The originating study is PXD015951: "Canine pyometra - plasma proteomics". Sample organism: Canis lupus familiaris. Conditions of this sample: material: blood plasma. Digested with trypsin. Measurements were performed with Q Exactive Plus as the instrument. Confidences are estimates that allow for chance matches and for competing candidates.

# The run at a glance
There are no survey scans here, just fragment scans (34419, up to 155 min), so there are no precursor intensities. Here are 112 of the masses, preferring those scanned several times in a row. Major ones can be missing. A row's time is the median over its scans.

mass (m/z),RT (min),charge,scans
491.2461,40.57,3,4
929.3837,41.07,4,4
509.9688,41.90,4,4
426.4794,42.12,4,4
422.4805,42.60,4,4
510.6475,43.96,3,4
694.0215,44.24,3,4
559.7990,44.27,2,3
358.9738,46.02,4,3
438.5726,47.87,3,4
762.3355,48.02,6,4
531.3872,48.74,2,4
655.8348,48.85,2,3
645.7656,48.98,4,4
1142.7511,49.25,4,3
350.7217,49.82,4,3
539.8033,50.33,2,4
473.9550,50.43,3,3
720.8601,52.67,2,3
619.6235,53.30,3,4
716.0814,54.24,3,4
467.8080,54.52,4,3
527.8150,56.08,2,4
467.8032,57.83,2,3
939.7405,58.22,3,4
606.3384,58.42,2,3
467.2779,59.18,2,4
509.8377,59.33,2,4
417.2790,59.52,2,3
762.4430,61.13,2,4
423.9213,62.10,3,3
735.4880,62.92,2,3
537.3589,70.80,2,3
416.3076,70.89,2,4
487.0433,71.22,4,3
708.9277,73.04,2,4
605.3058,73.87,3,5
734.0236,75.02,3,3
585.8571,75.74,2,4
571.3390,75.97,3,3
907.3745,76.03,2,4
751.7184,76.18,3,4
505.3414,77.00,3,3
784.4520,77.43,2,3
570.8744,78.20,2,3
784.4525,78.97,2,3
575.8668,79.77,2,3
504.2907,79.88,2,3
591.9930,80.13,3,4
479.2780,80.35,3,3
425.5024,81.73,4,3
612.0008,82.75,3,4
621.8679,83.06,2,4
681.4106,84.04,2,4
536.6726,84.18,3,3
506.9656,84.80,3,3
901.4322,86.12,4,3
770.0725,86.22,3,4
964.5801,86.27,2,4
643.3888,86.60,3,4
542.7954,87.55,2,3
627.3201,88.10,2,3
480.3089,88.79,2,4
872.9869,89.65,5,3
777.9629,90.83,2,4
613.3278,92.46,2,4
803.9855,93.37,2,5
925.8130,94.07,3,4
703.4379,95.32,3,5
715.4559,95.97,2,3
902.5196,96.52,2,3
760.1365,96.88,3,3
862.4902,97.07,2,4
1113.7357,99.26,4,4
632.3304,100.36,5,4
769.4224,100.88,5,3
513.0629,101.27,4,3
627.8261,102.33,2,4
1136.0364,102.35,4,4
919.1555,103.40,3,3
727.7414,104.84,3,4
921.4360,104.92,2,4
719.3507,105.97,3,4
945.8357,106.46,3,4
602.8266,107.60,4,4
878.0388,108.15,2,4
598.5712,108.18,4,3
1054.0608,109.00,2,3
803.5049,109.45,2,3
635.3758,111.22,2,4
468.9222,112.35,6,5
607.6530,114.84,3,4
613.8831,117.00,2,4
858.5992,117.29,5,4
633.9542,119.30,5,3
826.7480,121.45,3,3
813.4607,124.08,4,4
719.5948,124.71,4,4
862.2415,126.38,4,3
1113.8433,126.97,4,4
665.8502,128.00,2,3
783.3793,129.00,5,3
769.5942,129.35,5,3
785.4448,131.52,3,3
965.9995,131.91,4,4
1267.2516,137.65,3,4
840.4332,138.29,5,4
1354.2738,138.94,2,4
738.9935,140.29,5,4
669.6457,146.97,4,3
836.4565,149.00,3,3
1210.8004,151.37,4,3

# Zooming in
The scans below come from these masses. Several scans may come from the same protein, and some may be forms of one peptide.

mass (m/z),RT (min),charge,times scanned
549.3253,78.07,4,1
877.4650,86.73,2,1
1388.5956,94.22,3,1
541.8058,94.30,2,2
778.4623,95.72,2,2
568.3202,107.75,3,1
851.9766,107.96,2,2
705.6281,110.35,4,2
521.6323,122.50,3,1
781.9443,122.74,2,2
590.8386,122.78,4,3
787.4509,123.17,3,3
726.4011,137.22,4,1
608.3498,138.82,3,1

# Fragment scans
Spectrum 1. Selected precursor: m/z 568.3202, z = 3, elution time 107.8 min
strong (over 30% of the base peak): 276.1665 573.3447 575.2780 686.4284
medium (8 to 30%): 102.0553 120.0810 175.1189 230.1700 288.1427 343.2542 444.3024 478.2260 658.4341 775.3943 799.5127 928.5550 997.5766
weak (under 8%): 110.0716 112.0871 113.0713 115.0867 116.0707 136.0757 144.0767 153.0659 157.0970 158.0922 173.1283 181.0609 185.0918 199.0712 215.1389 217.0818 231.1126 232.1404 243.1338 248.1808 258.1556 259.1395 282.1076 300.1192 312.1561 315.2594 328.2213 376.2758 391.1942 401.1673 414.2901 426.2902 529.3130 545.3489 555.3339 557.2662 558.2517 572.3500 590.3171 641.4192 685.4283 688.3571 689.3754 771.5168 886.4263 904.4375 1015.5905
Identified fragments:
y1 +R	175.1189
y2 +T	276.1665
y3 +D	391.1942
y4 +S	478.2260
y5 +P	575.2780
y5²⁺	288.1427
y6 +L	688.3571
y7 +S	775.3943
y8 +E	904.4375
b1 +[+229.1629]-I	343.2542
b2 +T	444.3024
b3 +E	573.3447
b4 +L	686.4284
b5 +L	799.5127
b6 +E	928.5550
b7 +S	1015.5905
y1-NH3	158.0922
y2-H2O	258.1556
y2-NH3	259.1395
y5-H2O	557.2662
y5-NH3	558.2517
y8-H2O	886.4263
b2-H2O	426.2902
b3-H2O	555.3339
b7-H2O	997.5766
a1	315.2594
a3	545.3489
a4	658.4341
a5	771.5168
internal PS-CO	157.0970
internal PS	185.0918
internal ES-H2O	199.0712
internal EL-CO	215.1389
internal ES	217.0818
internal EL	243.1338
internal PSD-H2O	282.1076
internal PSD	300.1192
internal PSDT	401.1673
immonium E	102.0553
immonium R-NH3	112.0871
whole tag	230.1700
What it could be: {"[+229.1629]-ITELLESLPSDTR": "confident, 99%"}
Source protein: Serpin family G member 1 (SERPING1, A0A8P0NZC4)

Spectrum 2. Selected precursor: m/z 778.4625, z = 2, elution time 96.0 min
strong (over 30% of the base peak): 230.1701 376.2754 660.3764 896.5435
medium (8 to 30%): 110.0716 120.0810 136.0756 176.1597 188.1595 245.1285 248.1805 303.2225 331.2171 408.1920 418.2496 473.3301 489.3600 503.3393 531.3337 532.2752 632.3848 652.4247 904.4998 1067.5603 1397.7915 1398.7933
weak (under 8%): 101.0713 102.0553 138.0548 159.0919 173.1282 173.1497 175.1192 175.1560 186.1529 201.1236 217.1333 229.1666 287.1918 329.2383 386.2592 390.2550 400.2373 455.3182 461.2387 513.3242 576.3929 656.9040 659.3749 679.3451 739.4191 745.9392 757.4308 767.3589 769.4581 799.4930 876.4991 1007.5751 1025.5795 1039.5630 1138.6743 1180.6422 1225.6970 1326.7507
Identified fragments:
y1 +K[+229.1629]	376.2754
y2 +L	489.3600
y3 +Y	652.4247
y4 +F	799.4930
y5 +P	896.5435
y6 +E	1025.5795
y7 +L	1138.6743
y8 +S	1225.6970
b1 +[+229.1629]-T	331.2171
b2 +S	418.2496
b3 +L	531.3337
b4 +E	660.3764
b5 +P	757.4308
b6 +F	904.4998
b7 +Y	1067.5603
b8 +L	1180.6422
y6-H2O	1007.5751
b2-H2O	400.2373
b3-H2O	513.3242
b5-H2O	739.4191
a1	303.2225
a2	390.2550
a3	503.3393
a4	632.3848
a6	876.4991
a7	1039.5630
precursor-H2O²⁺	769.4581
internal SL-CO	173.1282
internal SL	201.1236
internal PF-CO	217.1333
internal PF	245.1285
internal PFY	408.1920
immonium E	102.0553
immonium F	120.0810
immonium Y	136.0756
whole tag	230.1701
What it could be: {"[+229.1629]-TSLEPFYLK[+229.1629]": "confident, 99%"}
Source protein: Serpin family G member 1 (SERPING1, A0A8P0NZC4)

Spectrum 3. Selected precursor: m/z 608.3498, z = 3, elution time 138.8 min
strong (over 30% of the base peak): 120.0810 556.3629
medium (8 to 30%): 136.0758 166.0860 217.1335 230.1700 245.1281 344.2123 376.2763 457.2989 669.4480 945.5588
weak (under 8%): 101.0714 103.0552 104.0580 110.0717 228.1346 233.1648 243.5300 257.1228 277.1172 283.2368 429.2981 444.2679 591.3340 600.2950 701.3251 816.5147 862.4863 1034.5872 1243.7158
Identified fragments:
y1 +F	166.0860
b1 +[+229.1629]-N	344.2123
b2 +L	457.2989
b3 +V	556.3629
b4 +I	669.4480
b5 +F	816.5147
b6 +E	945.5588
a2	429.2981
internal PF-CO	217.1335
internal VQ	228.1346
internal PF	245.1281
internal QQ	257.1228
internal FE	277.1172
immonium Q	101.0714
immonium F	120.0810
whole tag	230.1700
What it could be: {"[+229.1629]-NLVIFEVQQPFLF": "confident, 99%"}
Source protein: Serpin family G member 1 (SERPING1, A0A8P0NZC4)

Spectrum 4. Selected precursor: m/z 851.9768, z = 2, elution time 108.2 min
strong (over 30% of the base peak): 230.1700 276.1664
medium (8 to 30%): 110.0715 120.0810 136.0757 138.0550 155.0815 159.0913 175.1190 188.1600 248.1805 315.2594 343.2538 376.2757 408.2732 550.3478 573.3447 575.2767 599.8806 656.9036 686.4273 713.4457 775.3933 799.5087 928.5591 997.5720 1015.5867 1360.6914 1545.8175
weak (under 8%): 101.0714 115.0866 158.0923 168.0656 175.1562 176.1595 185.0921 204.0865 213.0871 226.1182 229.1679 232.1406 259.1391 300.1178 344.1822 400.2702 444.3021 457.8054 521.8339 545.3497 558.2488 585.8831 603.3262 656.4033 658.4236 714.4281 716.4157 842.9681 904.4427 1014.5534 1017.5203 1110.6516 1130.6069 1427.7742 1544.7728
The same neutral mass as scan 1, at another charge and at about the same time. Shared peaks include that scan's b5, b6, b7, y1, y2, y5, y7 and y8.
Identified fragments:
y1 +R	175.1190
y2 +T	276.1664
y5 +PSD	575.2767
y7 +SL	775.3933
y8 +E	904.4427
y9 +L	1017.5203
y10 +L	1130.6069
y12 +TE	1360.6914
b1 +[+229.1629]-I	343.2538
b2 +T	444.3021
b3 +E	573.3447
b4 +L	686.4273
b5 +L	799.5087
b6 +E	928.5591
b7 +S	1015.5867
b11	1427.7742
y1-NH3	158.0923
y2-NH3	259.1391
y5-NH3	558.2488
b7-H2O	997.5720
b8-H2O	1110.6516
a1	315.2594
a3	545.3497
precursor-H2O²⁺	842.9681
internal PS	185.0921
internal PSD	300.1178
internal TEL	344.1822
whole tag	230.1700
What it could be: {"[+229.1629]-ITELLESLPSDTR": "confident, 99%"}
Source protein: Serpin family G member 1 (SERPING1, A0A8P0NZC4)

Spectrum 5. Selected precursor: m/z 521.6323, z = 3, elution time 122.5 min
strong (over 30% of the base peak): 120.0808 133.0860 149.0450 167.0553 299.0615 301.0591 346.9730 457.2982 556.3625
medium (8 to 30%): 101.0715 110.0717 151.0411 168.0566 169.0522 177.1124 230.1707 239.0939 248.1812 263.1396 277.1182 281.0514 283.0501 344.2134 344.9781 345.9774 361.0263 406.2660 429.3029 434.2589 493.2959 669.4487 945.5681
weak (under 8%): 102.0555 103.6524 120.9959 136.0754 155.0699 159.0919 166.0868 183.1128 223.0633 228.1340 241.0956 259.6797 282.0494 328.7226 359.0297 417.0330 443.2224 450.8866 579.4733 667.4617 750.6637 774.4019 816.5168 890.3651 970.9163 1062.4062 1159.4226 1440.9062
Compared with scan 3, the neutral mass is about 260.15 Da lighter. Shared peaks include that scan's b1, b2, b3, b4, b5, b6 and y1.
Identified fragments:
y1 +F	166.0868
y2 +P	263.1396
b1 +[+229.1629]-N	344.2134
b2 +L	457.2982
b3 +V	556.3625
b4 +I	669.4487
b5 +F	816.5168
b6 +E	945.5681
a2	429.3029
immonium Q	101.0715
immonium E	102.0555
immonium F	120.0808
whole tag	230.1707
What it could be: {"[+229.1629]-NLVIFEVQQPF": "confident, 99%"}
Source protein: Serpin family G member 1 (SERPING1, A0A8P0NZC4)

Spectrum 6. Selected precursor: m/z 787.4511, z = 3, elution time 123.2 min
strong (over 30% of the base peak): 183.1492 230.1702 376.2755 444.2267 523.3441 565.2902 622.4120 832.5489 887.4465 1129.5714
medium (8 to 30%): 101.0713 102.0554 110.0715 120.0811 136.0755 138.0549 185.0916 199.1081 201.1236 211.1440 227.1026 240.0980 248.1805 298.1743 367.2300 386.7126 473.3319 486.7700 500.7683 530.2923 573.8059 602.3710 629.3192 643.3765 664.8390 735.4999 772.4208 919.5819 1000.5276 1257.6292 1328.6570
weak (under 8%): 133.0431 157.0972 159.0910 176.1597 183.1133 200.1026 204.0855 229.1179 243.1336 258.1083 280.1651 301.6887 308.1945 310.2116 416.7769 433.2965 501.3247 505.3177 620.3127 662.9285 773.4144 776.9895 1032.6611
Identified fragments:
y1 +K[+229.1629]	376.2755
y2 +F	523.3441
y3 +V	622.4120
y4 +I	735.4999
y5 +P	832.5489
y5²⁺	416.7769
y6 +S	919.5819
y7 +L	1032.6611
b1 +[+229.1629]-H	367.2300
b2 +Y	530.2923
b3 +L	643.3765
b4 +E	772.4208
b4²⁺	386.7126
b5 +D	887.4465
b5²⁺	444.2267
b6 +L	1000.5276
b6²⁺	500.7683
b7 +E	1129.5714
b7²⁺	565.2902
b8 +Q	1257.6292
b8²⁺	629.3192
b9 +A	1328.6570
b9²⁺	664.8390
b8-H2O²⁺	620.3127
internal SP-CO	157.0972
internal LS-H2O	183.1133
internal PI-CO	183.1492
internal SP	185.0916
internal QA	200.1026
internal LS	201.1236
internal PI	211.1440
internal DL	229.1179
internal EQ-H2O	240.0980
internal LE	243.1336
internal EQ	258.1083
internal LSP-H2O	280.1651
internal LSP	298.1743
internal PIV	310.2116
immonium Q	101.0713
immonium E	102.0554
immonium H	110.0715
immonium F	120.0811
immonium Y	136.0755
whole tag	230.1702
What it could be: {"[+229.1629]-HYLEDLEQALSPIVFK[+229.1629]": "confident, 99%"}
Source protein: Serpin family G member 1 (SERPING1, A0A8P0NZC4)

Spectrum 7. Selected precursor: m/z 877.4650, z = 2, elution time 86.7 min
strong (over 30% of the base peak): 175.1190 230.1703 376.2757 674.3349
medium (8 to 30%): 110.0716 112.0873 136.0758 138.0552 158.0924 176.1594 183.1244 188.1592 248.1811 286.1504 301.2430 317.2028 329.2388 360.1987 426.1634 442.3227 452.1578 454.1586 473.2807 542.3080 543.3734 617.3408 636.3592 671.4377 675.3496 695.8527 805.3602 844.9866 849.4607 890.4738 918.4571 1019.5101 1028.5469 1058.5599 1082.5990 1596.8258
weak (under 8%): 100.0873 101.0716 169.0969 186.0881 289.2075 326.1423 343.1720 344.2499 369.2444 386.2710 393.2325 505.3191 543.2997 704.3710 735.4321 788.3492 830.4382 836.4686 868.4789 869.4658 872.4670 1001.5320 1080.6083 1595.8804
Identified fragments:
y1 +K[+229.1629]	376.2757
y2 +E	505.3191
y3 +M	636.3592
y4 +V	735.4321
y5 +T	836.4686
y7 +ML	1080.6083
b1 +[+229.1629]-S	317.2028
b4 +NQD	674.3349
b5 +M	805.3602
b6 +L	918.4571
b7 +T	1019.5101
b5-NH3	788.3492
a1	289.2075
immonium Q	101.0716
whole tag	230.1703
What it could be: {"[+229.1629]-SNQDMLTVMEK[+229.1629]": "confident, 99%"}
Source protein: Serpin family G member 1 (SERPING1, A0A8P0NZC4)

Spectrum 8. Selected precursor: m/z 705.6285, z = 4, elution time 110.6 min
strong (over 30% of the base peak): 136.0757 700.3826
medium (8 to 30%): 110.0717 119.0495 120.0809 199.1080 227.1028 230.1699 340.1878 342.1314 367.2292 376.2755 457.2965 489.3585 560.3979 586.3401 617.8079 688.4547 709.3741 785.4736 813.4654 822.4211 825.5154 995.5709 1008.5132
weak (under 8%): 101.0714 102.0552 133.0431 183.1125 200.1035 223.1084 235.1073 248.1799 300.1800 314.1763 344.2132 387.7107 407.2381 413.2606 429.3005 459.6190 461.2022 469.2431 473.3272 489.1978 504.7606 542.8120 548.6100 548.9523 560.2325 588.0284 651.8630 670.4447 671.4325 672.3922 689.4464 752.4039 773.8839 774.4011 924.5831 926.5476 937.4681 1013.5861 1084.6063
Identified fragments:
y1 +K[+229.1629]	376.2755
y2 +L	489.3585
y3 +A	560.3979
y4 +Q	688.4547
y5 +H	825.5154
y5²⁺	413.2606
y6 +V	924.5831
y7 +C[+57.0215]	1084.6063
y7²⁺	542.8120
y9²⁺ +FA	651.8630
y10²⁺ +D	709.3741
y12²⁺ +PE	822.4211
b1 +[+229.1629]-N	344.2132
b2 +L	457.2965
b3 +E	586.3401
b4 +N	700.3826
b5 +L	813.4654
b6 +L	926.5476
b7 +S	1013.5861
y4-H2O	670.4447
y4-NH3	671.4325
b7-H2O	995.5709
a2	429.3005
a4	672.3922
a5	785.4736
internal PE-CO	199.1080
internal QA	200.1035
internal PE	227.1028
internal PED	342.1314
internal PEDF	489.1978
internal PEDFA	560.2325
immonium Q	101.0714
immonium E	102.0552
immonium H	110.0717
immonium F	120.0809
immonium C(cam)	133.0431
immonium Y	136.0757
whole tag	230.1699
What it could be: {"[+229.1629]-NLENLLSYPEDFAC[+57.0215]VHQALK[+229.1629]": "confident, 99%"}
Source protein: Serpin family G member 1 (SERPING1, A0A8P0NZC4)

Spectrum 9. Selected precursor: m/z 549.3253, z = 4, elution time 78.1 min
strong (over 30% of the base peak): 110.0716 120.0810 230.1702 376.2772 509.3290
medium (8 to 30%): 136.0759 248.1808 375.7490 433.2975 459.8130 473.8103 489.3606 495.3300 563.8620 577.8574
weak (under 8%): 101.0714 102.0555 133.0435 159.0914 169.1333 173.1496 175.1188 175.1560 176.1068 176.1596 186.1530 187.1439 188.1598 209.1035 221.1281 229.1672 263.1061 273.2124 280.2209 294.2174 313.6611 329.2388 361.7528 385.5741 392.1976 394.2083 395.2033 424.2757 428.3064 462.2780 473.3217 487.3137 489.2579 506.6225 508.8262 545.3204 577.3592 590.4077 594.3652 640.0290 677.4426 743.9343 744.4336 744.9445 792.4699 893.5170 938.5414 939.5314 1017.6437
Identified fragments:
y1 +K[+229.1629]	376.2772
y2 +L	489.3606
y3 +T	590.4077
y4 +S	677.4426
y5 +D	792.4699
y6 +T	893.5170
b1²⁺ +[+229.1629]-K[+229.1629]	294.2174
b2²⁺ +Y	375.7490
b3²⁺ +P	424.2757
b4²⁺ +V	473.8103
b5 +A	1017.6437
b5²⁺	509.3290
b6²⁺ +H	577.8574
b6³⁺	385.5741
b9³⁺ +FTD	506.6225
internal AH	209.1035
immonium H	110.0716
immonium F	120.0810
immonium Y	136.0759
whole tag	230.1702
What it could be: {"[+229.1629]-K[+229.1629]YPVAHFTDSTLK[+229.1629]": "confident, 99%"}
Source protein: Serpin family G member 1 (SERPING1, A0A8P0NZC4)

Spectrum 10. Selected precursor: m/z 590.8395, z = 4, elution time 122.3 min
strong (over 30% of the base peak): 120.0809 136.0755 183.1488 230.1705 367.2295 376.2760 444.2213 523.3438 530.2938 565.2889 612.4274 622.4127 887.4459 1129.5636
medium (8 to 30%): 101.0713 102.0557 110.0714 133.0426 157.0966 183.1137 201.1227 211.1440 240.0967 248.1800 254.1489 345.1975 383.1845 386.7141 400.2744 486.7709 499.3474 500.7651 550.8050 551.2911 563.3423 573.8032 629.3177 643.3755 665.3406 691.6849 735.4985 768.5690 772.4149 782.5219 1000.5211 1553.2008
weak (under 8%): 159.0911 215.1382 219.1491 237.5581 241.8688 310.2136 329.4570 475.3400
Same neutral mass as scan 6, at another charge. Recurring here: scan 6's b6²⁺, b7, b7²⁺, b8²⁺, y1, y2, y3 and y4.
Identified fragments:
y1 +K[+229.1629]	376.2760
y2 +F	523.3438
y3 +V	622.4127
y4 +I	735.4985
b1 +[+229.1629]-H	367.2295
b2 +Y	530.2938
b3 +L	643.3755
b4 +E	772.4149
b4²⁺	386.7141
b5 +D	887.4459
b5²⁺	444.2213
b6 +L	1000.5211
b6²⁺	500.7651
b7 +E	1129.5636
b7²⁺	565.2889
b8²⁺ +Q	629.3177
internal LS-H2O	183.1137
internal PI-CO	183.1488
internal LS	201.1227
internal PI	211.1440
internal PIV	310.2136
immonium Q	101.0713
immonium E	102.0557
immonium H	110.0714
immonium F	120.0809
immonium Y	136.0755
whole tag	230.1705
What it could be: {"[+229.1629]-HYLEDLEQALSPIVFK[+229.1629]": "confident, 99%"}
Source protein: Serpin family G member 1 (SERPING1, A0A8P0NZC4)

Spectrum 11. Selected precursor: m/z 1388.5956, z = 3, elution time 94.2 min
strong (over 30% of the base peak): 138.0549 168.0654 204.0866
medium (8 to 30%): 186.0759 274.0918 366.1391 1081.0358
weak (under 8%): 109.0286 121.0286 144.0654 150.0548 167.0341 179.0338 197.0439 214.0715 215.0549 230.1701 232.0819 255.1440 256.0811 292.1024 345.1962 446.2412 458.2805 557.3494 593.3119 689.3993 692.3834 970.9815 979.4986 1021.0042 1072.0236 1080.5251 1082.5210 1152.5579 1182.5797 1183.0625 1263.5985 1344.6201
Identified fragments:
y11	1152.5579
b1 +[+229.1629]-D	345.1962
b2 +T	446.2412
b3 +F	593.3119
b4 +V	692.3834
y2-NH3	255.1440
HexNAc fragment	138.0549
HexNAc fragment	144.0654
HexNAc-2H2O	168.0654
HexNAc-H2O	186.0759
HexNAc	204.0866
NeuAc-H2O	274.0918
NeuAc	292.1024
HexHexNAc	366.1391
Y0²⁺	979.4986
Y1²⁺	1081.0358
Y2²⁺	1182.5797
Y3²⁺	1263.5985
Y4²⁺	1344.6201
whole tag	230.1701
What it could be: {"[+229.1629]-DTFVN[+2204.7724]ASQSLYGSSPR as its M+1 isotope": "fairly confident, 90%"}
Source protein: Serpin family G member 1 (SERPING1, A0A8P0NZC4)

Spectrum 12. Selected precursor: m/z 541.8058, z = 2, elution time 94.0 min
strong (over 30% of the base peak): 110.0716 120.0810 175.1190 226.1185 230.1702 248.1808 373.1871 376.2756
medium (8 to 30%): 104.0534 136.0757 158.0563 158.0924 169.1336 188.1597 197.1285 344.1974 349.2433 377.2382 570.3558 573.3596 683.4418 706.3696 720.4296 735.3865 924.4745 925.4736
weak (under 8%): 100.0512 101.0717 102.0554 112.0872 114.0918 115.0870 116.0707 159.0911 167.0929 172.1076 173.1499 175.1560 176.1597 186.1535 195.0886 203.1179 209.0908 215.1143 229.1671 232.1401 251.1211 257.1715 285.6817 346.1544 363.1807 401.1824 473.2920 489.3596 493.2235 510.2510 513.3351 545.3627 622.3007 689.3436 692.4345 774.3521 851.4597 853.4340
Identified fragments:
y1 +R	175.1190
y2 +G	232.1401
y3 +M	363.1807
y4 +F	510.2510
y6 +PV	706.3696
b1 +[+229.1629]-F	377.2382
b3 +PV	573.3596
b4 +F	720.4296
y1-NH3	158.0924
y2-NH3	215.1143
y3-NH3	346.1544
y4-NH3	493.2235
y6-NH3	689.3436
a1	349.2433
a3	545.3627
a4	692.4345
internal PVF	344.1974
immonium M	104.0534
immonium R-NH3	112.0872
immonium F	120.0810
whole tag	230.1702
What it could be: {"[+229.1629]-FPVFMGR": "confident, 99%"}
Source protein: Serpin family G member 1 (SERPING1, A0A8P0NZC4)

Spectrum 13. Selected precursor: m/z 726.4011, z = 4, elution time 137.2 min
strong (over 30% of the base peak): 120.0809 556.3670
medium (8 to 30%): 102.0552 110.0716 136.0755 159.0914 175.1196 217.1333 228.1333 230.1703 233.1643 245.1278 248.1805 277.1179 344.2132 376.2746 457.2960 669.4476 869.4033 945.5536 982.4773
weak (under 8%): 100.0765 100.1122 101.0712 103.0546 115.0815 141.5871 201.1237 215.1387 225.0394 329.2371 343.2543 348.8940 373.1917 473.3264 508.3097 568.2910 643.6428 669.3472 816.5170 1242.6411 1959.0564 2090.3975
Identified fragments:
y1 +R	175.1196
y4 +QQH	568.2910
y6 +WD	869.4033
y7 +L	982.4773
y9 +FL	1242.6411
b1 +[+229.1629]-N	344.2132
b2 +L	457.2960
b3 +V	556.3670
b4 +I	669.4476
b5 +F	816.5170
b6 +E	945.5536
y10-H2O²⁺	669.3472
internal PF-CO	217.1333
internal VQ	228.1333
internal PF	245.1278
internal FE	277.1179
immonium Q	101.0712
immonium E	102.0552
immonium H	110.0716
immonium F	120.0809
immonium W	159.0914
whole tag	230.1703
What it could be: {"[+229.1629]-NLVIFEVQQPFLFLLWDQQHR as its M+3 isotope": "doubtful, 35%", "[+229.1629]-NLVIFEVQ[+0.9840]QPFLFLLWDQQHR as its M+2 isotope": "doubtful, 35%", "[+229.1629]-NLVIFEVQQ[+0.9840]PFLFLLWDQQHR as its M+2 isotope": "doubtful, 30%"}
Either deamidation, or the instrument picked a heavier isotope.
Source protein: Serpin family G member 1 (SERPING1, A0A8P0NZC4)

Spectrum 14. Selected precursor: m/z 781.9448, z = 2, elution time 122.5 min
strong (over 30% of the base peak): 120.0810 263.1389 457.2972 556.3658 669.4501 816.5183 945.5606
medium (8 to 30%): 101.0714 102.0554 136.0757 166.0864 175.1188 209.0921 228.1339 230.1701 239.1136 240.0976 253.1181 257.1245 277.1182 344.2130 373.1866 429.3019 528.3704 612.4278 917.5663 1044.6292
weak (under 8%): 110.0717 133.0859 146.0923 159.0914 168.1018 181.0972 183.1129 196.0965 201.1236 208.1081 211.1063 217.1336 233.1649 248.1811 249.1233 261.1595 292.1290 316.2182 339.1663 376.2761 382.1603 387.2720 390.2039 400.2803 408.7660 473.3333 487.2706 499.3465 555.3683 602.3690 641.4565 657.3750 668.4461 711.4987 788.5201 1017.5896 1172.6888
Same neutral mass as scan 5, at another charge and at about the same time. Recurring here: scan 5's b1, b2, b3, b4, b5, b6, y1 and y2.
Identified fragments:
y1 +F	166.0864
y2 +P	263.1389
b1 +[+229.1629]-N	344.2130
b2 +L	457.2972
b3 +V	556.3658
b4 +I	669.4501
b5 +F	816.5183
b6 +E	945.5606
b7 +V	1044.6292
b8 +Q	1172.6888
y3-H2O	373.1866
a1	316.2182
a2	429.3019
a3	528.3704
a4	641.4565
a5	788.5201
a6	917.5663
internal VQ	228.1339
internal IF-CO	233.1649
internal FE-CO	249.1233
internal QQ	257.1245
internal IF	261.1595
internal FE	277.1182
internal IFE	390.2039
immonium Q	101.0714
immonium E	102.0554
immonium F	120.0810
whole tag	230.1701
What it could be: {"[+229.1629]-NLVIFEVQQPF": "confident, 99%"}
Source protein: Serpin family G member 1 (SERPING1, A0A8P0NZC4)

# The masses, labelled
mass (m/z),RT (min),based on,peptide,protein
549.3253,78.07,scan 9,[+229.1629]-K[+229.1629]YPVAHFTDSTLK[+229.1629],SERPING1
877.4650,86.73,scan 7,[+229.1629]-SNQDMLTVMEK[+229.1629],SERPING1
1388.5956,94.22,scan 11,[+229.1629]-DTFVN[+2204.7724]ASQSLYGSSPR as its M+1 isotope,SERPING1
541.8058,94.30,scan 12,[+229.1629]-FPVFMGR,SERPING1
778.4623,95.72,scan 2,[+229.1629]-TSLEPFYLK[+229.1629],SERPING1
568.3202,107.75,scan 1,[+229.1629]-ITELLESLPSDTR,SERPING1
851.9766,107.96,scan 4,[+229.1629]-ITELLESLPSDTR,SERPING1
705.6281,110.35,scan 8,[+229.1629]-NLENLLSYPEDFAC[+57.0215]VHQALK[+229.1629],SERPING1
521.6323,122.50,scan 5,[+229.1629]-NLVIFEVQQPF,SERPING1
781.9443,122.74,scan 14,[+229.1629]-NLVIFEVQQPF,SERPING1
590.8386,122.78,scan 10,[+229.1629]-HYLEDLEQALSPIVFK[+229.1629],SERPING1
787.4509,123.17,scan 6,[+229.1629]-HYLEDLEQALSPIVFK[+229.1629],SERPING1
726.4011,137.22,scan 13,[+229.1629]-NLVIFEVQQPFLFLLWDQQHR as its M+3 isotope (uncertain),SERPING1
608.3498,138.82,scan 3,[+229.1629]-NLVIFEVQQPFLF,SERPING1

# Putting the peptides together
- Scans 1, 2, 3, 4, 5, 6, 7, 8, 9, 10, 11, 12, 13 and 14: 11 peptides of Serpin family G member 1 (SERPING1, A0A8P0NZC4). These scans cover residues 320-339, 362-377, 402-414, 436-444, 457-469, 493-508, 533-543 and 595-622 of its 628 residues.